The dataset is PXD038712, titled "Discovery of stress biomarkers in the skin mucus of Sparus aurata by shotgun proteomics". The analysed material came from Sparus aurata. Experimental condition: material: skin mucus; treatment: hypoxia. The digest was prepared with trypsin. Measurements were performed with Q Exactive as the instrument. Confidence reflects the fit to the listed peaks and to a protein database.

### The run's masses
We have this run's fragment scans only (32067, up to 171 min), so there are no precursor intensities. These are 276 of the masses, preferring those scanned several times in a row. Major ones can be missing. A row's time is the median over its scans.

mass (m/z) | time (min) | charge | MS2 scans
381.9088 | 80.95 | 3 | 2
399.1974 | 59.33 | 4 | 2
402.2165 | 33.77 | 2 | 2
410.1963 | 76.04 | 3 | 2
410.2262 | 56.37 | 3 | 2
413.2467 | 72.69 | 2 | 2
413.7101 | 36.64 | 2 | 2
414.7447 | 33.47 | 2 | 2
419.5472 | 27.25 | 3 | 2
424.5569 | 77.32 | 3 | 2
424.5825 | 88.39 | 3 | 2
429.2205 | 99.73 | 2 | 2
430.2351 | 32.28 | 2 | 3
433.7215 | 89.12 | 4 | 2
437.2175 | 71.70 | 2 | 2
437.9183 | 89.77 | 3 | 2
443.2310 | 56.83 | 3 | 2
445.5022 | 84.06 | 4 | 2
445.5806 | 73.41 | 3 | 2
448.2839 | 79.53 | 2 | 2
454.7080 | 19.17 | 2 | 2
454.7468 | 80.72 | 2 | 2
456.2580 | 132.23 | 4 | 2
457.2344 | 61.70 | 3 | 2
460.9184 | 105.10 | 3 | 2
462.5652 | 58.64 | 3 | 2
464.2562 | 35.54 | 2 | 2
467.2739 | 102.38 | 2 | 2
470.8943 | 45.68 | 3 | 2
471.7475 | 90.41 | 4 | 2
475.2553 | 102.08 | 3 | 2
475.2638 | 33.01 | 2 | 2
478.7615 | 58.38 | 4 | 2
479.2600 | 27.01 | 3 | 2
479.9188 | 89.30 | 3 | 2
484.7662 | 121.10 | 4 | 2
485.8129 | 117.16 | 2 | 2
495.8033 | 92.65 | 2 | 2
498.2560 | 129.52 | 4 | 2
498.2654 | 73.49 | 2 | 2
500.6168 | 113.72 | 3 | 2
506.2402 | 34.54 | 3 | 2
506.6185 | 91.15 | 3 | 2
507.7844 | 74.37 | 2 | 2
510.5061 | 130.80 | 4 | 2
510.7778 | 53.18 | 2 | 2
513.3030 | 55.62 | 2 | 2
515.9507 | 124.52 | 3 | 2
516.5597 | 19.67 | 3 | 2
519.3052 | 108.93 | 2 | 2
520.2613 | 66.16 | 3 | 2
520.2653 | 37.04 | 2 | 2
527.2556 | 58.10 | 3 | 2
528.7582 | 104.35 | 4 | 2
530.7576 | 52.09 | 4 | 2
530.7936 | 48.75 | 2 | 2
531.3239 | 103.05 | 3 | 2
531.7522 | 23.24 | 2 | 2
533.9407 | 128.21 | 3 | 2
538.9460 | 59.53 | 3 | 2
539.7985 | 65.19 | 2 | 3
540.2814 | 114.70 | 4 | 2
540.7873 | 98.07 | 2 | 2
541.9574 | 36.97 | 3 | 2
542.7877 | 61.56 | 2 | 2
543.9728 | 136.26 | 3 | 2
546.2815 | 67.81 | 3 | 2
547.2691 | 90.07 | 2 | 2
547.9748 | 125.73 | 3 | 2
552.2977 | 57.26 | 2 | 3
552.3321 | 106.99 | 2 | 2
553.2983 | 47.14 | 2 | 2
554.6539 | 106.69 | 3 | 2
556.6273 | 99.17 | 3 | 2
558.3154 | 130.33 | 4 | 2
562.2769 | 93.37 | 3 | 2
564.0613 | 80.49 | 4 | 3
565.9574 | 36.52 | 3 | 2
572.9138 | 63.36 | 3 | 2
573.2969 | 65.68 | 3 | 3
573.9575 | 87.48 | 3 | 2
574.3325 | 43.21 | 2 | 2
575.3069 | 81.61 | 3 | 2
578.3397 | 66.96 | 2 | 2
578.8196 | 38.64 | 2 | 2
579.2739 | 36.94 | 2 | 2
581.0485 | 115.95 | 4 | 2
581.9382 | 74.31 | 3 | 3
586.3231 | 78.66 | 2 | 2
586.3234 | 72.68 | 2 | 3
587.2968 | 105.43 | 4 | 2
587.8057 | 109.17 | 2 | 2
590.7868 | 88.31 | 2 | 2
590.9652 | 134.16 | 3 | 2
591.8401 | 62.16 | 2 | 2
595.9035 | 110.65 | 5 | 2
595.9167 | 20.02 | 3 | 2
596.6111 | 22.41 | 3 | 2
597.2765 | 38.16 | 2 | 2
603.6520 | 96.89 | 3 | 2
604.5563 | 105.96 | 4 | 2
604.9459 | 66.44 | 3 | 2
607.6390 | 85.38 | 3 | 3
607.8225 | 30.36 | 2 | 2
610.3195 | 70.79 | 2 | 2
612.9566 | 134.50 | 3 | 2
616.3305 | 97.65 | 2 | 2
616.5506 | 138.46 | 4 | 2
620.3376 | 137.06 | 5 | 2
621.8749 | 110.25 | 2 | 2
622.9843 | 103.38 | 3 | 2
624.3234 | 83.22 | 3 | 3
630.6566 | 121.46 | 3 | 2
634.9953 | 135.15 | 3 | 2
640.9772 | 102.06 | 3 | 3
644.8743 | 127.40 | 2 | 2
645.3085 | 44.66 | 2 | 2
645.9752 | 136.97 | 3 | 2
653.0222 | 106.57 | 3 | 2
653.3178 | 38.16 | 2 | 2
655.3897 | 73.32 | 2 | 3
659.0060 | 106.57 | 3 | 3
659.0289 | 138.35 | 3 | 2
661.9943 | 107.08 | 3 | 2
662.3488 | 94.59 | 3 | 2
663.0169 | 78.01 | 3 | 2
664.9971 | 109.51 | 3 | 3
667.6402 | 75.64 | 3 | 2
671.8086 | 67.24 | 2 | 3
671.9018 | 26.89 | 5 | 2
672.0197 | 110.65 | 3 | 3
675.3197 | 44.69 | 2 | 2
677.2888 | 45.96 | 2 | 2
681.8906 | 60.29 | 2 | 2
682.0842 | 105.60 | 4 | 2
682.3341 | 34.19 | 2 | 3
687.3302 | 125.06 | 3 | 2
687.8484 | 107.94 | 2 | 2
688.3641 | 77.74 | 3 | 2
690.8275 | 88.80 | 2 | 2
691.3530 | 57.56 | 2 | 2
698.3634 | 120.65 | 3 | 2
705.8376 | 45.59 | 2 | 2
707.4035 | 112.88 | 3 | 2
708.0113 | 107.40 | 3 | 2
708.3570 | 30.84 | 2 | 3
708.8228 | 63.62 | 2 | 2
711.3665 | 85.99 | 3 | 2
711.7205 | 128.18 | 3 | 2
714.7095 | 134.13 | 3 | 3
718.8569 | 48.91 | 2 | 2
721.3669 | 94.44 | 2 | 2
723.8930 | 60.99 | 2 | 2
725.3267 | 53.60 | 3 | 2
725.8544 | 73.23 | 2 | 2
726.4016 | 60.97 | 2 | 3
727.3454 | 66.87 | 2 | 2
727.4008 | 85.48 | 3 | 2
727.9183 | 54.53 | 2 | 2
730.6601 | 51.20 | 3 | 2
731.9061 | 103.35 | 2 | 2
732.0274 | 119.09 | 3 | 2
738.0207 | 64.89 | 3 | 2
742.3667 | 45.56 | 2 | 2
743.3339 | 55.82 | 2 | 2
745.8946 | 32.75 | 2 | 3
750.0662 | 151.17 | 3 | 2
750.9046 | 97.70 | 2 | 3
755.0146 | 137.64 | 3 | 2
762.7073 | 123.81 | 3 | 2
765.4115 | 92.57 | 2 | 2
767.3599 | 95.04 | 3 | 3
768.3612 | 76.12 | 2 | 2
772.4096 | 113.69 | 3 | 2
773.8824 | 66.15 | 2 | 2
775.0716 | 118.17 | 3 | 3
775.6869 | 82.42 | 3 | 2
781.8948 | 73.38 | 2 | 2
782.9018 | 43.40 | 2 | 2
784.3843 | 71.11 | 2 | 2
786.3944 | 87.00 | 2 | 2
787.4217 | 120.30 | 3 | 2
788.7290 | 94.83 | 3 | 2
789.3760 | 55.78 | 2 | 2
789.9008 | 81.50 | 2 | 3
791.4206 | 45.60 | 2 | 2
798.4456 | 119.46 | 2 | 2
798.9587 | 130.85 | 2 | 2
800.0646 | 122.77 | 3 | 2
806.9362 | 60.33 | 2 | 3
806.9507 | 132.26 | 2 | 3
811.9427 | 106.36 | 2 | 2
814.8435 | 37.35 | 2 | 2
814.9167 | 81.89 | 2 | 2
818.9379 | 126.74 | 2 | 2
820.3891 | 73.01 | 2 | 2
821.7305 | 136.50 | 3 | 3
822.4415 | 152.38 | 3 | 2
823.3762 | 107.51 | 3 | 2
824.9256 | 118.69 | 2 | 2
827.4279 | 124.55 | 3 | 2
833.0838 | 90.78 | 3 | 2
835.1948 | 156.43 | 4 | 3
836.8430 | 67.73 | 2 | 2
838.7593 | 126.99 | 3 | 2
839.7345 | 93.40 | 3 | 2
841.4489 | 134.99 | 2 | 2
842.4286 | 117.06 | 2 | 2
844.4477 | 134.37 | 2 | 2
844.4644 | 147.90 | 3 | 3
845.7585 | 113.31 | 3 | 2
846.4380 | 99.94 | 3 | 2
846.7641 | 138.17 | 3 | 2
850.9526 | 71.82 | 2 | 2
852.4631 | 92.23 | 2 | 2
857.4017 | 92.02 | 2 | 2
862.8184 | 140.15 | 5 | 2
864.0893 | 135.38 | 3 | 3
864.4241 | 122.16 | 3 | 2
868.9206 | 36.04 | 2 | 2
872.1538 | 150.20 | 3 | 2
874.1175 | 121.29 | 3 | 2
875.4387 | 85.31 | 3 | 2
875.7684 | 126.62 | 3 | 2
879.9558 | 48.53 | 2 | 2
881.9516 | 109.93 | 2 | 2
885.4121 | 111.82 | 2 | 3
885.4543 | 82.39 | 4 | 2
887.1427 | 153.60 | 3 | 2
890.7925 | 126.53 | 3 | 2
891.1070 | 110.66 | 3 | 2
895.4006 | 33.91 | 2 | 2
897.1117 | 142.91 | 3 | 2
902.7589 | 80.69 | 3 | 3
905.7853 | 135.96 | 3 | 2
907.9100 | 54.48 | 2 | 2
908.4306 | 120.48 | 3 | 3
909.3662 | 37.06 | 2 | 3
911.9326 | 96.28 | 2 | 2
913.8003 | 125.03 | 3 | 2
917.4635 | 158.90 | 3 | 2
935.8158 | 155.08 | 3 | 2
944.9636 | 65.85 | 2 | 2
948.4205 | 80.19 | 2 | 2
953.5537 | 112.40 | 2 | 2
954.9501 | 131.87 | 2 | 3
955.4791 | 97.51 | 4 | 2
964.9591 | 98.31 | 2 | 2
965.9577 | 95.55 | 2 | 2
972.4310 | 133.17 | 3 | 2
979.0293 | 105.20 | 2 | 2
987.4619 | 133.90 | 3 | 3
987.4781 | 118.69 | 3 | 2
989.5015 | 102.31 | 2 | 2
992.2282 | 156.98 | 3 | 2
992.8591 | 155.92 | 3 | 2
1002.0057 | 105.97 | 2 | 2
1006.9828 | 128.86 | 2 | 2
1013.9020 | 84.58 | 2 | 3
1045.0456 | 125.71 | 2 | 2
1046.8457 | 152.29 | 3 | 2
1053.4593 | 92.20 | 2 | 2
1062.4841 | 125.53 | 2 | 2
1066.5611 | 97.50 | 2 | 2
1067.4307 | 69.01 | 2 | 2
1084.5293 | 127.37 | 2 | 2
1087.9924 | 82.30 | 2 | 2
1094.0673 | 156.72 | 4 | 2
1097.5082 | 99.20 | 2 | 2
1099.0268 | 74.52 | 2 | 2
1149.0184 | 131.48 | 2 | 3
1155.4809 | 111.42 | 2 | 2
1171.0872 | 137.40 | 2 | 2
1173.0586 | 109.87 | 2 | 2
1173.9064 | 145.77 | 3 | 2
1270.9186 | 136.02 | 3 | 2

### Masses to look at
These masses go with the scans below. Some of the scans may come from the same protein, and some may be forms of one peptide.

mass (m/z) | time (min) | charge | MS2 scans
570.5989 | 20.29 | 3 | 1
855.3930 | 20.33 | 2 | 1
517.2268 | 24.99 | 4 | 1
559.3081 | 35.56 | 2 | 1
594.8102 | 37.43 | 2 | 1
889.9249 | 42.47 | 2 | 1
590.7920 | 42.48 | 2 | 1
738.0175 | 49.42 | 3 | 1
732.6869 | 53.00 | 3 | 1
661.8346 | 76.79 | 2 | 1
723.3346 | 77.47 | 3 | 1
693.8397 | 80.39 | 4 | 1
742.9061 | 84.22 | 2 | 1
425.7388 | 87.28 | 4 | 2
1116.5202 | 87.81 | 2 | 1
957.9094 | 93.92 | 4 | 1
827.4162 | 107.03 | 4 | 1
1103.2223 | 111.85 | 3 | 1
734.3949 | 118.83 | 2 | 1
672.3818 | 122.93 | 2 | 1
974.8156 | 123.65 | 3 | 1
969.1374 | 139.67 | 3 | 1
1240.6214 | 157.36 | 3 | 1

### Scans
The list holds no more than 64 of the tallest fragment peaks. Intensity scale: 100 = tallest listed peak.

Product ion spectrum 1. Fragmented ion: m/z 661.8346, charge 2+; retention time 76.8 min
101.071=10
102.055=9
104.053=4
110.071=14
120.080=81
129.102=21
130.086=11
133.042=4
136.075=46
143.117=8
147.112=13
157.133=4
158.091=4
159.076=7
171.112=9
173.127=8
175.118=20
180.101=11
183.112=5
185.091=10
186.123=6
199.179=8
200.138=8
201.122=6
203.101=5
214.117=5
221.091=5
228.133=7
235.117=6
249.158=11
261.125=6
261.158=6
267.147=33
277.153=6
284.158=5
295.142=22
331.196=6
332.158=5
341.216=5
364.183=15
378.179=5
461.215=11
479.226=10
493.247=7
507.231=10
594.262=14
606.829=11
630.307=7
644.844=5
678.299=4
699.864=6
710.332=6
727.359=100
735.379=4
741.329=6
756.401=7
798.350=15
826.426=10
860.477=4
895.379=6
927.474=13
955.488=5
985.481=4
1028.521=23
Assigned peaks: 175.118 y1 +R | 493.247 y4 +NFG | 630.307 y5 +H | 727.359 y6 +P | 364.183 y6^2 | 826.426 y7 +V | 927.474 y8 +T | 1028.521 y9 +T | 295.142 b2 +FF | 158.091 y1-NH3 | 710.332 y6-NH3 | 378.179 b3-H2O | 479.226 b4-H2O | 267.147 a2 | 173.127 int(TV-CO) | 183.112 int(TV-H2O) | 185.091 int(TT-H2O) | 201.122 int(TV) | 203.101 int(TT) | 235.117 int(PH) | 110.071 imm(H) | 120.080 imm(F)
Best candidate: FFTTVPHNFGR (confidence 0.99)
Source protein: Poly [ADP-ribose] polymerase (PARP3, A0A671UE98)

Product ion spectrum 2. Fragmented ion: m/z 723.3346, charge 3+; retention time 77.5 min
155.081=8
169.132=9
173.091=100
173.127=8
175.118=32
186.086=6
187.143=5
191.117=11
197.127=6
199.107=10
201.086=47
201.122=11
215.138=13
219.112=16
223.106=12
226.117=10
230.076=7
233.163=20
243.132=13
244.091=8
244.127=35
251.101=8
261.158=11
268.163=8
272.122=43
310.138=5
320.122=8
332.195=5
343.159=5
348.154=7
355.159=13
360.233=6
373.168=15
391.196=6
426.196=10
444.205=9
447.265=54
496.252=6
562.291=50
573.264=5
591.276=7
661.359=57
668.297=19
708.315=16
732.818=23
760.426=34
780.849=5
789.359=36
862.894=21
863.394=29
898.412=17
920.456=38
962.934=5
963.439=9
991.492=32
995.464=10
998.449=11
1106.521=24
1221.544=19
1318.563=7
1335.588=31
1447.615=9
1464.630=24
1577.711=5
Assigned peaks: 175.118 y1 +R | 360.233 y3 +GK | 447.265 y4 +S | 562.291 y5 +D | 661.359 y6 +V | 760.426 y7 +V | 920.456 y8 +C(cam) | 991.492 y9 +A | 496.252 y9^2 | 1106.521 y10 +D | 1221.544 y11 +D | 1335.588 y12 +N | 668.297 y12^2 | 1464.630 y13 +E | 732.818 y13^2 | 1577.711 y14 +L | 789.359 y14^2 | 862.894 y15^2 +F | 898.412 y16^2 +A | 962.934 y17^2 +E | 998.449 y18^2 +A | 173.091 b2 +TA | 244.127 b3 +A | 373.168 b4 +E | 444.205 b5 +A | 591.276 b6 +F | 1318.563 y12-NH3 | 1447.615 y13-NH3 | 780.849 y14-NH3^2 | 155.081 b2-H2O | 226.117 b3-H2O | 355.159 b4-H2O | 426.196 b5-H2O | 573.264 b6-H2O | 191.117 int(AF-CO) | 201.086 int(AE) | 215.138 int(LE-CO) | 219.112 int(AF) | 230.076 int(ND) | 233.163 int(FL-CO) | 243.132 int(LE) | 244.091 int(EN) | 261.158 int(FL) | 272.122 int(AAE) | 332.195 int(AFL) | 343.159 int(AAEA) | 348.154 int(EAF) | 863.394 y15^2 isotope | 963.439 y17^2 isotope
Best candidate: TAAEAFLENDDAC(cam)VVDSGKR (confidence 0.99)
Source protein: Zgc:152951 (zgc:152951, A0A671XD13)

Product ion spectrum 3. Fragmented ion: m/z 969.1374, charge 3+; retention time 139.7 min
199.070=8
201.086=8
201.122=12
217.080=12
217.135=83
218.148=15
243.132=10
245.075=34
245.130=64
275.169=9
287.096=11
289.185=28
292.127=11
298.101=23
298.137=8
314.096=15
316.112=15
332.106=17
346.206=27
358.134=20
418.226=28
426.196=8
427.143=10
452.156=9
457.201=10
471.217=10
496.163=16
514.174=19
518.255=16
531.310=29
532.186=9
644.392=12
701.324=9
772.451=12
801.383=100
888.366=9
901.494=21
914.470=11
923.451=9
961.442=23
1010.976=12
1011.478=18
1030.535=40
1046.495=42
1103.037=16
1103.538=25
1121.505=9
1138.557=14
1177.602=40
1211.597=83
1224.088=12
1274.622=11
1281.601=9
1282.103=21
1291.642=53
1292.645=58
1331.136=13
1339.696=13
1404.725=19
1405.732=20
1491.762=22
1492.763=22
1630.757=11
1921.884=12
Assigned peaks: 218.148 y2 +AK | 275.169 y3 +G | 346.206 y4 +A | 518.255 y6 +GD | 801.383 y8 +PW | 914.470 y9 +I | 1211.597 y12 +PAE | 1339.696 y13 +K | 1630.757 y15 +C(cam)M | 1921.884 y17 +YQ | 961.442 y17^2 | 1010.976 y18^2 +V | 1046.495 y19^2 +A | 1103.037 y20^2 +I | 1138.557 y21^2 +A | 1224.088 y23^2 +GN | 1281.601 y24^2 +D | 1331.136 y25^2 +V | 245.130 b2 +LM | 701.324 b7 | 201.122 y2-NH3 | 217.135 a2 | 201.086 int(AE) | 243.132 int(EI) | 287.096 int(DGN) | 292.127 int(YQ) | 298.137 int(PAE) | 358.134 int(DGNA) | 452.156 int(YQC(cam)) | 1011.478 y18^2 isotope | 1103.538 y20^2 isotope | 1282.103 y24^2 isotope
Best candidate: LMVDGNAIAVYQC(cam)MKPAEIPWGDAGAK (confidence 0.99)
Source protein: Glyceraldehyde-3-phosphate dehydrogenase (GAPDHS, A0A671WFH9)

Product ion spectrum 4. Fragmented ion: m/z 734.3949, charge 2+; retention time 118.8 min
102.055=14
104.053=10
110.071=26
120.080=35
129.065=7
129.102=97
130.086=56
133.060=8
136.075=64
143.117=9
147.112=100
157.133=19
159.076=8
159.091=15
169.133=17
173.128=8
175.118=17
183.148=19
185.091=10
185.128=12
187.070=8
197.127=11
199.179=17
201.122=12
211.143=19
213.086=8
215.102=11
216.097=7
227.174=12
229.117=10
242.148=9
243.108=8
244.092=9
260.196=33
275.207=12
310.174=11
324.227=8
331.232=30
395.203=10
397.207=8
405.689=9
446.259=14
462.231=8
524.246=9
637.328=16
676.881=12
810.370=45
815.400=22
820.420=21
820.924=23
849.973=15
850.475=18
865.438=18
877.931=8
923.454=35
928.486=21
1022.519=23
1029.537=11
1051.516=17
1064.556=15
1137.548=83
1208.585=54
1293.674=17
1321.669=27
Assigned peaks: 147.112 y1 +K | 260.196 y2 +L | 331.232 y3 +A | 446.259 y4 +D | 810.370 b7 | 405.689 b7^2 | 923.454 b8 +L | 462.231 b8^2 | 1022.519 b9 +V | 1137.548 b10 +D | 1208.585 b11 +A | 1321.669 b12 +L | 129.102 y1-H2O | 130.086 y1-NH3 | 213.086 a2 | 1293.674 a12 | 102.055 imm(E)
Best candidate: (pyro)-QEALRNDLVDALK (confidence 0.99)
Source protein: F-actin-capping protein subunit beta (CAPZB, A0A671TJJ0)

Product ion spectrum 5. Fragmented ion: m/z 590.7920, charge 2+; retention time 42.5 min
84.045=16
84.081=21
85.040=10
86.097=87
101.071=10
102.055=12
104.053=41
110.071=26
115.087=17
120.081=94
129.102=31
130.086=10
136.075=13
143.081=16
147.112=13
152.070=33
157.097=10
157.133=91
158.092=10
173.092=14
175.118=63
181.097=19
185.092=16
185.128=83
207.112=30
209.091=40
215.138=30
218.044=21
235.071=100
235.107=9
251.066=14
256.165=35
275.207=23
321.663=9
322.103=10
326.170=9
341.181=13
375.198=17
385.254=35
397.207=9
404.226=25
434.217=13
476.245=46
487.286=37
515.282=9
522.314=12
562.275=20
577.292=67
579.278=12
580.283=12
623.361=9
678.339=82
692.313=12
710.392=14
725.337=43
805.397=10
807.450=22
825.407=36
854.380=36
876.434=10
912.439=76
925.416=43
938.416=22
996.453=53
Assigned peaks: 175.118 y1 +R | 434.217 y3 +QM | 562.275 y4 +Q | 725.337 y5 +Y | 854.380 y6 +E | 925.416 y7 +A | 996.453 y8 +A | 185.128 b2 +AL | 256.165 b3 +A | 158.092 y1-NH3 | 157.133 a2 | 84.045 imm(E-H2O) | 86.097 imm(L/I) | 101.071 imm(Q) | 102.055 imm(E) | 104.053 imm(M) | 136.075 imm(Y)
Best candidate: ALAAEYQQMR (confidence 0.99)
Source protein: RING-type E3 ubiquitin transferase (trim25, A0A671TF56)

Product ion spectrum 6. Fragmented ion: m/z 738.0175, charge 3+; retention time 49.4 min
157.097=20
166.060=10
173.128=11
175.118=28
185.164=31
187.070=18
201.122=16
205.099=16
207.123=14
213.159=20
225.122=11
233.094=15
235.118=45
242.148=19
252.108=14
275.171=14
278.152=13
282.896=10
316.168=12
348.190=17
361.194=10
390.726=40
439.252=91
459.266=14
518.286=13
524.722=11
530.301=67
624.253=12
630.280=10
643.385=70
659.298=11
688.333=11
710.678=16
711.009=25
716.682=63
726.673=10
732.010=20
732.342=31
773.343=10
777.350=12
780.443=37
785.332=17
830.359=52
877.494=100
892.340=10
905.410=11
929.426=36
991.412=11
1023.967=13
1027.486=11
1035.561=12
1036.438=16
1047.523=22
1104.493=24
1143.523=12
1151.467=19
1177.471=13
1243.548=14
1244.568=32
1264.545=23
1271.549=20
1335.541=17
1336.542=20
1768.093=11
Assigned peaks: 175.118 y1 +R | 459.266 y4 +NIG | 530.301 y5 +A | 643.385 y6 +I | 780.443 y7 +H | 390.726 y7^2 | 877.494 y8 +P | 439.252 y8^2 | 1035.561 y10 +SA | 518.286 y10^2 | 892.340 b7 | 991.412 b8 +V | 524.722 b9^2 +G | 1177.471 b10 +E | 1335.541 b12 +SA | 785.332 b14^2 +PH | 1271.549 b12-CH4SO | 716.682 precursor-CH4SO^3 | 732.010 precursor-H2O^3 | 732.342 precursor-NH3^3 | 157.097 int(VG) | 187.070 int(GE) | 207.123 int(PH-CO) | 235.118 int(PH) | 1336.542 b12 isotope
Best candidate: QM(ox)ERDESVGESAPHIANIGR (confidence 0.99)
Source protein: F-actin-capping protein subunit beta (CAPZB, A0A671TJJ0)

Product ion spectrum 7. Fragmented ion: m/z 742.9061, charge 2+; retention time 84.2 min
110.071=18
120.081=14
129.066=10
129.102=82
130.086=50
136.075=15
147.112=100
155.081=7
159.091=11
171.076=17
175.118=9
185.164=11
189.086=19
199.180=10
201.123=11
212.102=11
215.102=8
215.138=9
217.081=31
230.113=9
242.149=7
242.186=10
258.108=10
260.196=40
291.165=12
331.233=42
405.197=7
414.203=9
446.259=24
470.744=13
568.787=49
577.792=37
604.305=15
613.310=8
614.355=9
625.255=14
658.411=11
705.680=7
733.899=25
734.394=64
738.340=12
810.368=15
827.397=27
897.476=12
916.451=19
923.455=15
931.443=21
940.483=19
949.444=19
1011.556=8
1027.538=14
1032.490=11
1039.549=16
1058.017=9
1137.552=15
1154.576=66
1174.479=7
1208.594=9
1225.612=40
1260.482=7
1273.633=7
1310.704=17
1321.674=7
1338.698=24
Against scan 4, the neutral mass is about 17.02 Da heavier. Shared peaks include that scan's y1, y2, y3 and y4. Moved by the same mass, divided by the ion's charge: that scan's b7 to 827.397, b7^2 to 414.203, b8 to 940.483, b8^2 to 470.744, b9 to 1039.549.
Assigned peaks: 147.112 y1 +K | 260.196 y2 +L | 331.233 y3 +A | 446.259 y4 +D | 658.411 y6 +LV | 614.355 y11^2 | 258.108 b2 +QE | 827.397 b7 | 414.203 b7^2 | 940.483 b8 +L | 470.744 b8^2 | 1039.549 b9 +V | 1154.576 b10 +D | 577.792 b10^2 | 1225.612 b11 +A | 613.310 b11^2 | 1338.698 b12 +L | 129.102 y1-H2O | 130.086 y1-NH3 | 242.186 y2-H2O | 810.368 b7-NH3 | 405.197 b7-H2O^2 | 923.455 b8-NH3 | 1137.552 b10-NH3 | 568.787 b10-H2O^2 | 1208.594 b11-NH3 | 604.305 b11-H2O^2 | 1321.674 b12-NH3 | 230.113 a2 | 1011.556 a9 | 1310.704 a12 | 733.899 precursor-H2O^2 | 734.394 precursor-NH3^2 | 215.102 int(VD)
Best candidate: QEALRNDLVDALK (confidence 0.99)
Source protein: F-actin-capping protein subunit beta (CAPZB, A0A671TJJ0)

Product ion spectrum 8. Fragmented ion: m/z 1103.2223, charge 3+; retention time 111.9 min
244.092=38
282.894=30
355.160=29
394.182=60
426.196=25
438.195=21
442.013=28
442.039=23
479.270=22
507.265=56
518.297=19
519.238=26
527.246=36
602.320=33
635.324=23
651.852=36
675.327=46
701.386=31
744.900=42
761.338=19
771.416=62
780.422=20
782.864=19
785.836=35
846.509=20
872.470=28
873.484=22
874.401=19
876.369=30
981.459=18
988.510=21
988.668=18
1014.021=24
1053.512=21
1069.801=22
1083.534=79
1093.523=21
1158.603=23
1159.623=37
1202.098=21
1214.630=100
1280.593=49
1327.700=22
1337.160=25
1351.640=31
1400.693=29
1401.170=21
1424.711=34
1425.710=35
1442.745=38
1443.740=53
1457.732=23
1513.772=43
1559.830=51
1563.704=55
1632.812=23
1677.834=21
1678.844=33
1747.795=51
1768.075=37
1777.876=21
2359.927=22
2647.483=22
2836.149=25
Assigned peaks: 519.238 y4 | 675.327 y6 +GV | 1280.593 y11 | 1351.640 y12 +A | 1563.704 y14 +PD | 1747.795 y16 +PS | 874.401 y16^2 | 1400.693 y27^2 | 394.182 b4 | 507.265 b5 +I | 635.324 b6 +Q | 602.320 b12^2 | 651.852 b13^2 +V | 701.386 b14^2 +V | 744.900 b15^2 +S | 1559.830 b16 +A | 780.422 b16^2 | 872.470 b18^2 +PS | 1014.021 b21^2 +PDA | 1093.523 y21-NH3^2 | 771.416 b16-H2O^2 | 479.270 a5 | 244.092 int(NE)
Best candidate: ANAHIQGGAQRVVVSAPSPDAPMFVMGVNEEK with an M+1 precursor (confidence 0.90)
Source protein: Glyceraldehyde-3-phosphate dehydrogenase (GAPDHS, A0A671WFH9)

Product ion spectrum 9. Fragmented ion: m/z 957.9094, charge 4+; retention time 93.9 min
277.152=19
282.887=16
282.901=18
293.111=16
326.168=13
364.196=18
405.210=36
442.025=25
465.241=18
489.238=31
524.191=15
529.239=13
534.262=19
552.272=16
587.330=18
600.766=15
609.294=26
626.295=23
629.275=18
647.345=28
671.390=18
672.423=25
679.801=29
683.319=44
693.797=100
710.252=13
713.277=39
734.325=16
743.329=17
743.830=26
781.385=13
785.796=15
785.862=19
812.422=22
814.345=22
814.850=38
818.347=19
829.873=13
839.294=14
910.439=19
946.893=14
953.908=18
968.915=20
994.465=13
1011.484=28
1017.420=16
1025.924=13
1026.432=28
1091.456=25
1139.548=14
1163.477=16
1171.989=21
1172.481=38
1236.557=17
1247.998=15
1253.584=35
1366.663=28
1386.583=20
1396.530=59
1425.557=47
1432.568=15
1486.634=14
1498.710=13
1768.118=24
Assigned peaks: 489.238 y4 | 626.295 y5 +H | 683.319 y6 +G | 910.439 y8 +NI | 1011.484 y9 +T | 1139.548 y10 +Q | 1253.584 y11 +N | 1366.663 y12 +L | 1025.924 y17^2 | 1171.989 y19^2 +YE | 1486.634 y26^2 | 609.294 b5 | 600.766 b11^2 | 629.275 b12^2 +G | 1386.583 b13 +E | 693.797 b13^2 | 743.329 b14^2 +V | 946.893 b17^2 +YED | 994.465 y9-NH3 | 1236.557 y11-NH3 | 1017.420 y17-NH3^2 | 1163.477 y19-NH3^2 | 326.168 b3-NH3 | 734.325 b14-H2O^2 | 743.830 b14^2 isotope | 1026.432 y17^2 isotope | 1172.481 y19^2 isotope
Best candidate: KVDEHC(cam)SLSGSGEVYEDYDC(cam)MLNQTNIGHNNNK with an M+1 precursor (confidence 0.20); KVDEHC(cam)SLSGSGEVYEDYDC(cam)MLN(deam)QTNIGHNNNK (confidence 0.05)
Deamidation and a 13C precursor both add about 1 Da.
Source protein: Poly [ADP-ribose] polymerase (PARP3, A0A671UE98), if the peptide is right

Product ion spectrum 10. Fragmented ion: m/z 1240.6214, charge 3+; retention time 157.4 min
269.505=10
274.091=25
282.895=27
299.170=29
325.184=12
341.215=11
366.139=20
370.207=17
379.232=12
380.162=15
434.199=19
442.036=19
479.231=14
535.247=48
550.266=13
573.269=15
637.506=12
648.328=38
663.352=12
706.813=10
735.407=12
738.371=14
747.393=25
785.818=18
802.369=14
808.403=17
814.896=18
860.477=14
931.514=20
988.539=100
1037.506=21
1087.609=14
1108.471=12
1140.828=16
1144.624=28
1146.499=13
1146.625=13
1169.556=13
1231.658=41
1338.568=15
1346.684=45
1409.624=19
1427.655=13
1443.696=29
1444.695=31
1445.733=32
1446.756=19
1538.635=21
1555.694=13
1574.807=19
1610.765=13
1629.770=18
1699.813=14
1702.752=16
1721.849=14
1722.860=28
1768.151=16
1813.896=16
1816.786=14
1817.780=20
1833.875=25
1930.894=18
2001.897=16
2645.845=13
Assigned peaks: 434.199 y4 | 535.247 y5 +T | 648.328 y6 +I | 747.393 y7 +V | 860.477 y8 +I | 931.514 y9 +A | 988.539 y10 +G | 1087.609 y11 +V | 1144.624 y12 +G | 1231.658 y13 +S | 1346.684 y14 +D | 1445.733 y15 +V | 1574.807 y16 +E | 1721.849 y17 +F | 299.170 b3 +ALN | 370.207 b4 +A | 1443.696 b13 | 814.896 b15^2 +GQ | 1699.813 b16 +A | 1037.506 y21-H2O^2 | 1610.765 b15-H2O | 341.215 int(VGAI) | 1444.695 b13 isotope | 1722.860 y17 isotope
Best candidate: ALNALC(cam)DGLMREVGQALDAFEVDSGVGAIVITGSDR (confidence 0.99)
Source protein: Enoyl-CoA hydratase, mitochondrial (ECH, M9P050)

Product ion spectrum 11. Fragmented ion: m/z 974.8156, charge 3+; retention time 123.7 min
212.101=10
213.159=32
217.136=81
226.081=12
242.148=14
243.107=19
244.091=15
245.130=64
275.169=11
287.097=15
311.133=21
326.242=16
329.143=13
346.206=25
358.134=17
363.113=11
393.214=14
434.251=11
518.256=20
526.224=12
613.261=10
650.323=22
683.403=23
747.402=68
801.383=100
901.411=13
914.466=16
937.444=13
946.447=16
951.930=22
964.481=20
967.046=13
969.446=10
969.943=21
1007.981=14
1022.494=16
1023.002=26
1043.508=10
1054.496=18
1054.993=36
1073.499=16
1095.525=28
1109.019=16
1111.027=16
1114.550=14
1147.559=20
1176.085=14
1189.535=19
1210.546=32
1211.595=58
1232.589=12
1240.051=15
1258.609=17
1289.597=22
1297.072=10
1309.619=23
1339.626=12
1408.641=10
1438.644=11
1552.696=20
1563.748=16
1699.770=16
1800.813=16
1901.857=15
Assigned peaks: 275.169 y3 +GAK | 346.206 y4 +A | 518.256 y6 +GD | 801.383 y8 +PW | 914.466 y9 +I | 1043.508 y10 +E | 1114.550 y11 +A | 1211.595 y12 +P | 969.446 y17^2 | 1054.496 y19^2 +AV | 1111.027 y20^2 +I | 1289.597 y24^2 | 245.130 b2 +LM | 937.444 y17-CH4SO^2 | 1022.494 y19-CH4SO^2 | 613.261 b6-NH3 | 1258.609 b12-NH3 | 217.136 a2 | 243.107 int(GNA) | 244.091 int(GDA) | 287.097 int(DGN) | 358.134 int(DGNA) | 969.943 y17^2 isotope | 1023.002 y19-CH4SO^2 isotope | 1054.993 y19^2 isotope
Best candidate: LMVDGNAIAVYQC(cam)M(ox)KPAEIPWGDAGAK with an M+1 precursor (confidence 0.85); LMVDGN(deam)AIAVYQC(cam)M(ox)KPAEIPWGDAGAK (confidence 0.05)
Deamidation and a 13C precursor both add about 1 Da.
Source protein: Glyceraldehyde-3-phosphate dehydrogenase (GAPDHS, A0A671WFH9)

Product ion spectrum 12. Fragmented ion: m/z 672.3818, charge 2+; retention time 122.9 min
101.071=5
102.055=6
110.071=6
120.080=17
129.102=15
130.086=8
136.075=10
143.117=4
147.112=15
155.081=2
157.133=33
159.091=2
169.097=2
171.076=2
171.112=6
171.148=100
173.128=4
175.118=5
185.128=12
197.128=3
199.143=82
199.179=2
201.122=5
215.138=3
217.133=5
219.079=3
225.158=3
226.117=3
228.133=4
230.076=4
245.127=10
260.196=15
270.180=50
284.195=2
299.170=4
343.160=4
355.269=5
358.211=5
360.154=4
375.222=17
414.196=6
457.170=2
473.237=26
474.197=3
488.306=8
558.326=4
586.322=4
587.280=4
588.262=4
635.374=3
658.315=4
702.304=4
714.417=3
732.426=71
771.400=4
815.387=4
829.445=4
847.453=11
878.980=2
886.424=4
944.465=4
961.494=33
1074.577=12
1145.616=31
Assigned peaks: 147.112 y1 +K | 260.196 y2 +L | 375.222 y3 +D | 488.306 y4 +I | 635.374 y5 +F | 732.426 y6 +P | 847.453 y7 +D | 961.494 y8 +N | 1074.577 y9 +I | 1145.616 y10 +A | 199.143 b2 +VV | 270.180 b3 +A | 129.102 y1-H2O | 130.086 y1-NH3 | 714.417 y6-H2O | 829.445 y7-H2O | 944.465 y8-NH3 | 171.148 a2 | 143.117 int(VA-CO) | 157.133 int(AI-CO) | 171.112 int(VA) | 185.128 int(AI) | 217.133 int(PF-CO) | 228.133 int(IN) | 230.076 int(ND) | 245.127 int(PF) | 284.195 int(VAI) | 299.170 int(AIN) | 343.160 int(IND) | 358.211 int(PFI) | 360.154 int(DPF) | 414.196 int(AIND) | 473.237 int(DPFI) | 474.197 int(NDPF) | 586.322 int(PFIDL) | 120.080 imm(F)
Best candidate: VVAINDPFIDLK (confidence 0.99)
Source protein: Glyceraldehyde-3-phosphate dehydrogenase (GAPDHS, A0A671WFH9)

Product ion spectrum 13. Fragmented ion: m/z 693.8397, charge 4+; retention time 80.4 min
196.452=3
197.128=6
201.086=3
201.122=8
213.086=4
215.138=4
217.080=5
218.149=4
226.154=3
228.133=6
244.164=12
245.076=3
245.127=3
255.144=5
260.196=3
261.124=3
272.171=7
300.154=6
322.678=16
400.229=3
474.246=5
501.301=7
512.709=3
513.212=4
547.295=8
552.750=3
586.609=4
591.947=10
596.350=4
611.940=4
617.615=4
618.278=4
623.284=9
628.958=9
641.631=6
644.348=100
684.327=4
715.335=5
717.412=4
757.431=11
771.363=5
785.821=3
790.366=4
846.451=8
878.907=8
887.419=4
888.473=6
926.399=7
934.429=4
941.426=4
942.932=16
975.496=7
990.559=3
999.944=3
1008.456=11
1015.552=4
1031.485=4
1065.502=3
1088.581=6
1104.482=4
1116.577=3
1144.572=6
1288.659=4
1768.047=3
Assigned peaks: 272.171 y2 +PR | 400.229 y3 +Q | 547.295 y4 +F | 644.348 y5 +P | 322.678 y5^2 | 757.431 y6 +I | 888.473 y7 +M | 245.076 b2 +DE | 715.335 b6 | 941.426 b8 +PE | 1104.482 b9 +Y | 552.750 b9^2 | 771.363 b13^2 | 878.907 b15^2 +TN | 942.932 b16^2 +Q | 628.958 b16^3 | 1008.456 b17^2 +M | 255.144 y2-NH3 | 934.429 b16-NH3^2 | 999.944 b17-NH3^2 | 217.080 a2 | 201.086 int(EA) | 213.086 int(PD) | 226.154 int(KP) | 245.127 int(PF) | 261.124 int(YP)
Best candidate: DEADRKPEYPKPDTNQMIPFQPR (confidence 0.99)
Source protein: Cleavage stimulation factor subunit 3 (CSTF3, A0A671VH62)

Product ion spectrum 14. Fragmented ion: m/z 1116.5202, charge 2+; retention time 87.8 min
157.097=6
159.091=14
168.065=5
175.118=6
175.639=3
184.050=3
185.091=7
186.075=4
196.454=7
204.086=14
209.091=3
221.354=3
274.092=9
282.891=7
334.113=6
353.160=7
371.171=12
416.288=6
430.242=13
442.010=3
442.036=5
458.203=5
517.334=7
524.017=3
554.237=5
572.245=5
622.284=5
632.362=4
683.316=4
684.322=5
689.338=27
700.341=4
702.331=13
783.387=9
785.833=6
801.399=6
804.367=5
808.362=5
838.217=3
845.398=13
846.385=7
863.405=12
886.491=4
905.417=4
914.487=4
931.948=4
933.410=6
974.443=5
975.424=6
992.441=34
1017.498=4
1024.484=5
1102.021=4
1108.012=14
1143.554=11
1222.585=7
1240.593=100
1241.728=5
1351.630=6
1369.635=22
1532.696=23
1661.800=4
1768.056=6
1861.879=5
Assigned peaks: 175.118 y1 +R | 430.242 y4 +PSA | 689.338 y7 +GAM | 804.367 y8 +D | 933.410 y9 +E | 1143.554 y11 +PI | 1240.593 y12 +P | 1369.635 y13 +E | 1532.696 y14 +Y | 1861.879 y17 +SNK | 1024.484 y18^2 +W | 185.091 b2 +SP | 371.171 b3 +W | 458.203 b4 +S | 572.245 b5 +N | 700.341 b6 +K | 863.405 b7 +Y | 992.441 b8 +E | 1222.585 y12-H2O | 1351.630 y13-H2O | 353.160 b3-H2O | 554.237 b5-H2O | 683.316 b6-NH3 | 845.398 b7-H2O | 846.385 b7-NH3 | 974.443 b8-H2O | 975.424 b8-NH3 | 157.097 a2 | 1108.012 precursor-NH3^2 | 159.091 imm(W)
Best candidate: SPWSNKYEPPIEDGAMPSAR (confidence 0.99)
Source protein: F-actin-capping protein subunit beta (CAPZB, A0A671TJJ0)

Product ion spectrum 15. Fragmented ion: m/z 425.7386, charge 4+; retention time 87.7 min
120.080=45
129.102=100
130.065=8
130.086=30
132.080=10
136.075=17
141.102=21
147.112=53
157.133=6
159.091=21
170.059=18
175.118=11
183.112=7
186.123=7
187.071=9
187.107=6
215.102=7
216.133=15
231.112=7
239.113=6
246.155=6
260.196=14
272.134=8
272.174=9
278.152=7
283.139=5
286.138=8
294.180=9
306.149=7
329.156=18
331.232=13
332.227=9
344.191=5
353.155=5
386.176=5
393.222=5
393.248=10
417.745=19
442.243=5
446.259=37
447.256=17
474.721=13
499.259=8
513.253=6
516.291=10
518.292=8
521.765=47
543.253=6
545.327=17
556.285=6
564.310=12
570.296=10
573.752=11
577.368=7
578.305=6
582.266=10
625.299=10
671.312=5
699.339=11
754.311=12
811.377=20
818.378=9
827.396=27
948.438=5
Relative to scan 7, the neutral mass is about 215.13 Da heavier. Shared peaks include scan 7's y1, y2, y3 and y4. Shifted by that mass, divided by the ion's charge: that scan's b7^2 to 521.765 (b9^2 here), b8^2 to 578.305 (b10^2 here).
Assigned peaks: 147.112 y1 +K | 260.196 y2 +L | 331.232 y3 +A | 446.259 y4 +D | 545.327 y5 +V | 216.133 b2 +SK | 344.191 b3 +Q | 521.765 b9^2 | 578.305 b10^2 +L | 129.102 y1-H2O | 130.086 y1-NH3 | 513.253 b9-NH3^2 | 286.138 int(VDA) | 386.176 int(RND) | 499.259 int(LRND)
Best candidate: SKQEALRNDLVDALK (confidence 0.99)
Source protein: F-actin-capping protein subunit beta (CAPZB, A0A671TJJ0)

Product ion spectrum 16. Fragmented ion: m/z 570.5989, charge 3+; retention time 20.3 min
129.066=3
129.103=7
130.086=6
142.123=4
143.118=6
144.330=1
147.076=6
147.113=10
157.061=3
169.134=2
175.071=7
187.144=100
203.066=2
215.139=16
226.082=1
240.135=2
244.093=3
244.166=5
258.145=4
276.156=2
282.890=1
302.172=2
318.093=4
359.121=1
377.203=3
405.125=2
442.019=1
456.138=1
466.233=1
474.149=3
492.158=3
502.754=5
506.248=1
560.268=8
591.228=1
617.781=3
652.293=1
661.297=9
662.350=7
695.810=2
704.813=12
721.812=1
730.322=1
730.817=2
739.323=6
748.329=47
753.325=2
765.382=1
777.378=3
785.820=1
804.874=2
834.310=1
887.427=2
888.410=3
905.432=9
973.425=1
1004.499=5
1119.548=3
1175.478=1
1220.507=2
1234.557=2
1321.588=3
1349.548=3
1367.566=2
Assigned peaks: 147.113 y1 +K | 276.156 y2 +E | 377.203 y3 +T | 506.248 y4 +E | 662.350 y5 +R | 777.378 y6 +D | 905.432 y7 +Q | 1004.499 y8 +V | 502.754 y8^2 | 560.268 y9^2 +D | 1234.557 y10 +D | 617.781 y10^2 | 1321.588 y11 +S | 661.297 y11^2 | 704.813 y12^2 +S | 748.329 y13^2 +S | 804.874 y14^2 +L | 215.139 b2 +TL | 302.172 b3 +S | 129.103 y1-H2O | 130.086 y1-NH3 | 258.145 y2-H2O | 887.427 y7-H2O | 888.410 y7-NH3 | 652.293 y11-H2O^2 | 695.810 y12-H2O^2 | 739.323 y13-H2O^2 | 187.144 a2 | 147.076 int(SS-CO) | 157.061 int(SS-H2O) | 175.071 int(SS) | 203.066 int(SD) | 244.093 int(QD) | 318.093 int(SDD) | 405.125 int(SSDD)
Best candidate: TLSSSDDVQDRETEK (confidence 0.99)
Source protein: Exocyst complex component Sec8 (EXOC4, A0A671Z1S1)

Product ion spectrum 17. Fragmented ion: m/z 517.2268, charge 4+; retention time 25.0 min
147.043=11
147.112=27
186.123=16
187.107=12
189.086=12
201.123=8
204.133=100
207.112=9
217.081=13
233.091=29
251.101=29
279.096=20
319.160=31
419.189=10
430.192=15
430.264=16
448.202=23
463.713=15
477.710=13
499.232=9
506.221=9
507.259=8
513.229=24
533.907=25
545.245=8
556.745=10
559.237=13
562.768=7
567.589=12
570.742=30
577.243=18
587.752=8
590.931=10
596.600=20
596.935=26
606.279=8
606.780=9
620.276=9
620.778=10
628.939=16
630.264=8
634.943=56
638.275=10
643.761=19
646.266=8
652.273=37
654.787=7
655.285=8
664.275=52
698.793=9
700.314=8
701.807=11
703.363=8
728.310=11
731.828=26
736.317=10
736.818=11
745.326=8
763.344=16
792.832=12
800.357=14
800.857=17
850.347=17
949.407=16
Assigned peaks: 147.112 y1 +K | 204.133 y2 +G | 319.160 y3 +D | 448.202 y4 +E | 577.243 y5 +E | 664.275 y6 +S | 763.344 y7 +V | 949.407 y9 +GE | 731.828 y13^2 | 800.357 y14^2 +H | 533.907 y14^3 | 567.589 y15^3 +T | 596.600 y16^3 +S | 634.943 y17^3 +D | 279.096 b2 +YD | 559.237 b9^2 | 587.752 b10^2 +G | 652.273 b11^2 +E | 701.807 b12^2 +V | 745.326 b13^2 +S | 186.123 y2-H2O | 187.107 y2-NH3 | 430.192 y4-H2O | 646.266 y6-H2O | 643.761 b11-NH3^2 | 736.317 b13-H2O^2 | 251.101 a2 | 189.086 int(ST) | 217.081 int(SE) | 596.935 y16^3 isotope | 736.818 b13-H2O^2 isotope | 800.857 y14^2 isotope
Best candidate: YDSTHGRYHGEVSEEDGK (confidence 0.99)
Source protein: Glyceraldehyde-3-phosphate dehydrogenase (GAPDHS, A0A671WFH9)

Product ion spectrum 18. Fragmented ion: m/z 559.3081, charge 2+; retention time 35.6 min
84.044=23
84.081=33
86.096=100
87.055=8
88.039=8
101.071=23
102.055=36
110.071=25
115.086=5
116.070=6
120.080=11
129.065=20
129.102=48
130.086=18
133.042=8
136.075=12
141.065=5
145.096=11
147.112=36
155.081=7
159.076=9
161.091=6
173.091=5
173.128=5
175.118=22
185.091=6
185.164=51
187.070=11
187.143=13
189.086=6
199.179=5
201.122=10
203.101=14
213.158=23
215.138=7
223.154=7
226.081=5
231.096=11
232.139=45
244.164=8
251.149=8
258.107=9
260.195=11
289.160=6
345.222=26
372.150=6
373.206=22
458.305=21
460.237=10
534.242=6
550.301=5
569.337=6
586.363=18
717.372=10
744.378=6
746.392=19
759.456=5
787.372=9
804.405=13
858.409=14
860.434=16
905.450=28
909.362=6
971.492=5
Assigned peaks: 147.112 y1 +K | 373.206 y3 +PE | 460.237 y4 +S | 717.372 y7 +GSL | 804.405 y8 +S | 905.450 y9 +T | 213.158 b2 +VL | 971.492 b10 | 129.102 y1-H2O | 130.086 y1-NH3 | 787.372 y8-NH3 | 185.164 a2 | 550.301 precursor-H2O^2 | 84.044 imm(E-H2O) | 84.081 imm(K-NH3) | 86.096 imm(L/I) | 102.055 imm(E)
Best candidate: VLTSGSLSPEK (confidence 0.99)
Source protein: Cleavage stimulation factor subunit 3 (CSTF3, A0A671VH62)
Looks chimeric with: AGENC(cam)QLLGR, charge 2, m/z 559.28; its peaks: 129.065 b2 | 175.118 y1 | 232.139 y2 | 258.107 b3 | 345.222 y3 | 372.150 b4 | 458.305 y4 | 586.363 y5 | 746.392 y6 | 860.434 y7

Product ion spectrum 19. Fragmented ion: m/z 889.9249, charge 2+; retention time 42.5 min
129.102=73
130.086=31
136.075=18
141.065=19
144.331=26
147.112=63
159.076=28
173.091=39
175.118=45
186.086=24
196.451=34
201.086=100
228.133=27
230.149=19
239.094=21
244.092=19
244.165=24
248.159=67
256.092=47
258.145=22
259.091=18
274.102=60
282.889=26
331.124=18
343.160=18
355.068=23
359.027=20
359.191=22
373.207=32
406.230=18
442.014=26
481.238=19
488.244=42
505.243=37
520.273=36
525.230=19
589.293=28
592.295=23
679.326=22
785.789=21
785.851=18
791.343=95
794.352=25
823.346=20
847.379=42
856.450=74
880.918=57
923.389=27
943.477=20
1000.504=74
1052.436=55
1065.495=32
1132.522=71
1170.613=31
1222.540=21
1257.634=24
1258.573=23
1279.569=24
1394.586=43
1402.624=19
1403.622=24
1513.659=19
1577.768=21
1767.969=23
Assigned peaks: 147.112 y1 +K | 248.159 y2 +T | 520.273 y5 +SGQ | 1065.495 y9 | 1577.768 y14 | 201.086 b2 +EA | 1258.573 b11 | 1402.624 b13 +SG | 129.102 y1-H2O | 130.086 y1-NH3 | 230.149 y2-H2O | 359.191 y3-NH3 | 481.238 b5-H2O | 1513.659 b14-NH3 | 173.091 a2 | 880.918 precursor-NH3^2 | 256.092 int(ESG-H2O) | 274.102 int(ESG) | 1403.622 b13 isotope
Best candidate: EALNAVDREMESGQTK with an M+1 precursor (confidence 0.90)
Source protein: RING-type E3 ubiquitin transferase (trim25, A0A671TF56)

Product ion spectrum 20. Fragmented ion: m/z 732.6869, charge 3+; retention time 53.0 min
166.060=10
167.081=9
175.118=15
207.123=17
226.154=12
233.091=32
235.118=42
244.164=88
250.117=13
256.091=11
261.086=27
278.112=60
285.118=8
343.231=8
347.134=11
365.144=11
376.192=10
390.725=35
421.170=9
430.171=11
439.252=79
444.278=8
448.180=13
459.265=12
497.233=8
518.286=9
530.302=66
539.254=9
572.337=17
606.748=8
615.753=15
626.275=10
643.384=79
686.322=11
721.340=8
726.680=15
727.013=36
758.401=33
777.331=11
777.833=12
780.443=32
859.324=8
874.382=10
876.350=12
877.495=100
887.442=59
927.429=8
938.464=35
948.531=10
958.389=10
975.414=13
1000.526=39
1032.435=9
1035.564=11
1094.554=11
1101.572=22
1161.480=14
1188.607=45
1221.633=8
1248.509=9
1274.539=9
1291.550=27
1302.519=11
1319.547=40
Relative to scan 6, this peptide measures about 15.99 Da lighter. Recurring here: that scan's y5, y6, y7, y7^2, y8, y8^2, y10 and y10^2. Moved by the same mass, divided by the ion's charge: scan 6's b7 to 876.350, b8 to 975.414, b10 to 1161.480, b12 to 1319.547, b14^2 to 777.331.
Assigned peaks: 175.118 y1 +R | 459.265 y4 +NIG | 530.302 y5 +A | 643.384 y6 +I | 780.443 y7 +H | 390.725 y7^2 | 877.495 y8 +P | 439.252 y8^2 | 948.531 y9 +A | 1035.564 y10 +S | 518.286 y10^2 | 1221.633 y12 +GE | 876.350 b7 | 975.414 b8 +V | 1032.435 b9 +G | 1161.480 b10 +E | 1248.509 b11 +S | 1319.547 b12 +A | 777.331 b14^2 +PH | 859.324 b7-NH3 | 958.389 b8-NH3 | 615.753 b11-H2O^2 | 1302.519 b12-NH3 | 1291.550 a12 | 726.680 precursor-H2O^3 | 727.013 precursor-NH3^3 | 207.123 int(PH-CO) | 235.118 int(PH) | 777.833 b14^2 isotope
Best candidate: QMERDESVGESAPHIANIGR (confidence 0.99)
Source protein: F-actin-capping protein subunit beta (CAPZB, A0A671TJJ0)

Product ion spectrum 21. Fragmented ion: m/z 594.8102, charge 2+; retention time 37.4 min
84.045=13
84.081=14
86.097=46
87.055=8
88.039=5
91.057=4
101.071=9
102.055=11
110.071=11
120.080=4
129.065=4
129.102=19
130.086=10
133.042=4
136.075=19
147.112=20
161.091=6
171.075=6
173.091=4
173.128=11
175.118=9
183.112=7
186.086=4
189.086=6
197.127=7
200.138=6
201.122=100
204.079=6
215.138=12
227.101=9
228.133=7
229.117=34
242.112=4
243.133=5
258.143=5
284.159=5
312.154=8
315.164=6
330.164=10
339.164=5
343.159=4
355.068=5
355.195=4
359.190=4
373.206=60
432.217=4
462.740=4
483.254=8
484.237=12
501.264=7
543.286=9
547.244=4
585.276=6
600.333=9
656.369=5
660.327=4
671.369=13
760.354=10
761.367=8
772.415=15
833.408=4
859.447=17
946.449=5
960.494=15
Assigned peaks: -
Best candidate: no reliable match

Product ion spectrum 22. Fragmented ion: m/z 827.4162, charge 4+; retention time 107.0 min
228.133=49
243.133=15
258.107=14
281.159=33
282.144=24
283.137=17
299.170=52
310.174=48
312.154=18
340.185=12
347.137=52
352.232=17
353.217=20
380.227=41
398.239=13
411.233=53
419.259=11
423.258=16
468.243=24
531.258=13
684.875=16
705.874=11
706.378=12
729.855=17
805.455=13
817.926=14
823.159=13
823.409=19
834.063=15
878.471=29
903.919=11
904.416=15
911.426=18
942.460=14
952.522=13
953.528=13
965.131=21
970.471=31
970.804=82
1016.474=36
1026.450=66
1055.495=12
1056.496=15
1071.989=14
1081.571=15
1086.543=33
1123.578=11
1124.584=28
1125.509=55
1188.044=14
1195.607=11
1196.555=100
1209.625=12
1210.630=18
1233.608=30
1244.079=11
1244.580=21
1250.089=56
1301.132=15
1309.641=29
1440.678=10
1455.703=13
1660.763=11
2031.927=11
Assigned peaks: 310.174 y2 +YK | 423.258 y3 +I | 1086.543 y9 | 1233.608 y10 +F | 903.919 y15^2 | 2031.927 y17 +PQ | 1016.474 y17^2 | 1250.089 y21^2 | 970.471 y25^3 | 228.133 b2 +QV | 299.170 b3 +A | 398.239 b4 +V | 1440.678 y12-NH3 | 1071.989 y18-NH3^2 | 281.159 b3-H2O | 282.144 b3-NH3 | 380.227 b4-H2O | 823.159 precursor-NH3^4 | 283.137 int(PQG) | 340.185 int(PIE) | 411.233 int(PQGK) | 468.243 int(PIEQ) | 823.409 precursor-NH3^4 isotope | 904.416 y15^2 isotope | 970.804 y25^3 isotope
Best candidate: QVAVPQGKPIEQPQFSDSHFGNSEYLIYK (confidence 0.90)
Source protein: Poly [ADP-ribose] polymerase (PARP3, A0A671UE98)
Looks chimeric with: TNMLAVDTMEQFQK, charge 2, m/z 828.39; its peaks: 347.137 b3 | 531.258 b5 | 911.426 y7 | 1026.450 y8 | 1196.555 y10 | 1309.641 y11

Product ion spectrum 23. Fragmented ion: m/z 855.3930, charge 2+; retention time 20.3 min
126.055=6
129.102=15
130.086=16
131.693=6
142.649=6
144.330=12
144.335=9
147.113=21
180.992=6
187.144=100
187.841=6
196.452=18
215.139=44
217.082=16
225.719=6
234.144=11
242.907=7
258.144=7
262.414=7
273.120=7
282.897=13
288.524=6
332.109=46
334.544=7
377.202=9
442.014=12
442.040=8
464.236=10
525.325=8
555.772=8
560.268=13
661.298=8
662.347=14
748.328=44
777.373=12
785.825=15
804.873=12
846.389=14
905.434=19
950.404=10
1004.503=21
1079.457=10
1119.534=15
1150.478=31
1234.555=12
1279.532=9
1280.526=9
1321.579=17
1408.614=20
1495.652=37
The same neutral mass as scan 16, in a different charge state and at about the same time. Shared peaks include scan 16's y7, y8, y9^2, y10, y11, y11^2, y13^2 and y14^2.
Assigned peaks: 147.113 y1 +K | 377.202 y3 +TE | 662.347 y5 +RE | 777.373 y6 +D | 905.434 y7 +Q | 1004.503 y8 +V | 1119.534 y9 +D | 560.268 y9^2 | 1234.555 y10 +D | 1321.579 y11 +S | 661.298 y11^2 | 1408.614 y12 +S | 1495.652 y13 +S | 748.328 y13^2 | 804.873 y14^2 +L | 215.139 b2 +TL | 129.102 y1-H2O | 130.086 y1-NH3 | 258.144 y2-H2O | 187.144 a2 | 846.389 precursor-H2O^2
Best candidate: TLSSSDDVQDRETEK (confidence 0.99)
Source protein: Exocyst complex component Sec8 (EXOC4, A0A671Z1S1)

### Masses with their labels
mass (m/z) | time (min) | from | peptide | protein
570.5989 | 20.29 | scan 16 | TLSSSDDVQDRETEK | EXOC4
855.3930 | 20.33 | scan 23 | TLSSSDDVQDRETEK | EXOC4
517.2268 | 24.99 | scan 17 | YDSTHGRYHGEVSEEDGK | GAPDHS
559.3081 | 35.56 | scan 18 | VLTSGSLSPEK | CSTF3
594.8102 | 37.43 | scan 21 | unassigned | -
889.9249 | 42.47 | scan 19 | EALNAVDREMESGQTK with an M+1 precursor | trim25
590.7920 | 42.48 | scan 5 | ALAAEYQQMR | trim25
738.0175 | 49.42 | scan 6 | QM(ox)ERDESVGESAPHIANIGR | CAPZB
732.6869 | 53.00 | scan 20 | QMERDESVGESAPHIANIGR | CAPZB
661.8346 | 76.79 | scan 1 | FFTTVPHNFGR | PARP3
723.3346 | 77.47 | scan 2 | TAAEAFLENDDAC(cam)VVDSGKR | Zgc:152951 (A0A671XD13)
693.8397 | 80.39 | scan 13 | DEADRKPEYPKPDTNQMIPFQPR | CSTF3
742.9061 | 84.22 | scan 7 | QEALRNDLVDALK | CAPZB
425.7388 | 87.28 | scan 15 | SKQEALRNDLVDALK | CAPZB
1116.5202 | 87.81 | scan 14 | SPWSNKYEPPIEDGAMPSAR | CAPZB
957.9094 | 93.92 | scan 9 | KVDEHC(cam)SLSGSGEVYEDYDC(cam)MLNQTNIGHNNNK with an M+1 precursor (only a guess) | PARP3, if the peptide is right
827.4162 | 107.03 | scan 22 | QVAVPQGKPIEQPQFSDSHFGNSEYLIYK | PARP3
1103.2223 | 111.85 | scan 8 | ANAHIQGGAQRVVVSAPSPDAPMFVMGVNEEK with an M+1 precursor | GAPDHS
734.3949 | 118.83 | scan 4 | (pyro)-QEALRNDLVDALK | CAPZB
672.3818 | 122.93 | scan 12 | VVAINDPFIDLK | GAPDHS
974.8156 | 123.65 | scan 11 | LMVDGNAIAVYQC(cam)M(ox)KPAEIPWGDAGAK with an M+1 precursor | GAPDHS
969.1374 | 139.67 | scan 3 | LMVDGNAIAVYQC(cam)MKPAEIPWGDAGAK | GAPDHS
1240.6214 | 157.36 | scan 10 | ALNALC(cam)DGLMREVGQALDAFEVDSGVGAIVITGSDR | ECH

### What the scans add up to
- Scans 1 and 22: 2 peptides of Poly [ADP-ribose] polymerase (PARP3, A0A671UE98). These scans cover residues 269-279 and 502-530 of its 545 residues. Scan 9 may belong here too.
- Scans 3, 8, 11, 12 and 17: 4 peptides of Glyceraldehyde-3-phosphate dehydrogenase (GAPDHS, A0A671WFH9). These scans cover residues 29-40, 48-92 and 107-138 of its 335 residues.
- Scans 4, 6, 7, 14, 15 and 20: 4 peptides of F-actin-capping protein subunit beta (CAPZB, A0A671TJJ0). These scans cover residues 81-100, 204-223 and 261-275 of its 280 residues.
- Scans 5 and 19: 2 peptides of RING-type E3 ubiquitin transferase (trim25, A0A671TF56). These scans cover residues 237-246 and 255-270 of its 612 residues.
- Scans 13 and 18: 2 peptides of Cleavage stimulation factor subunit 3 (CSTF3, A0A671VH62). These scans cover residues 481-491 and 583-605 of its 726 residues.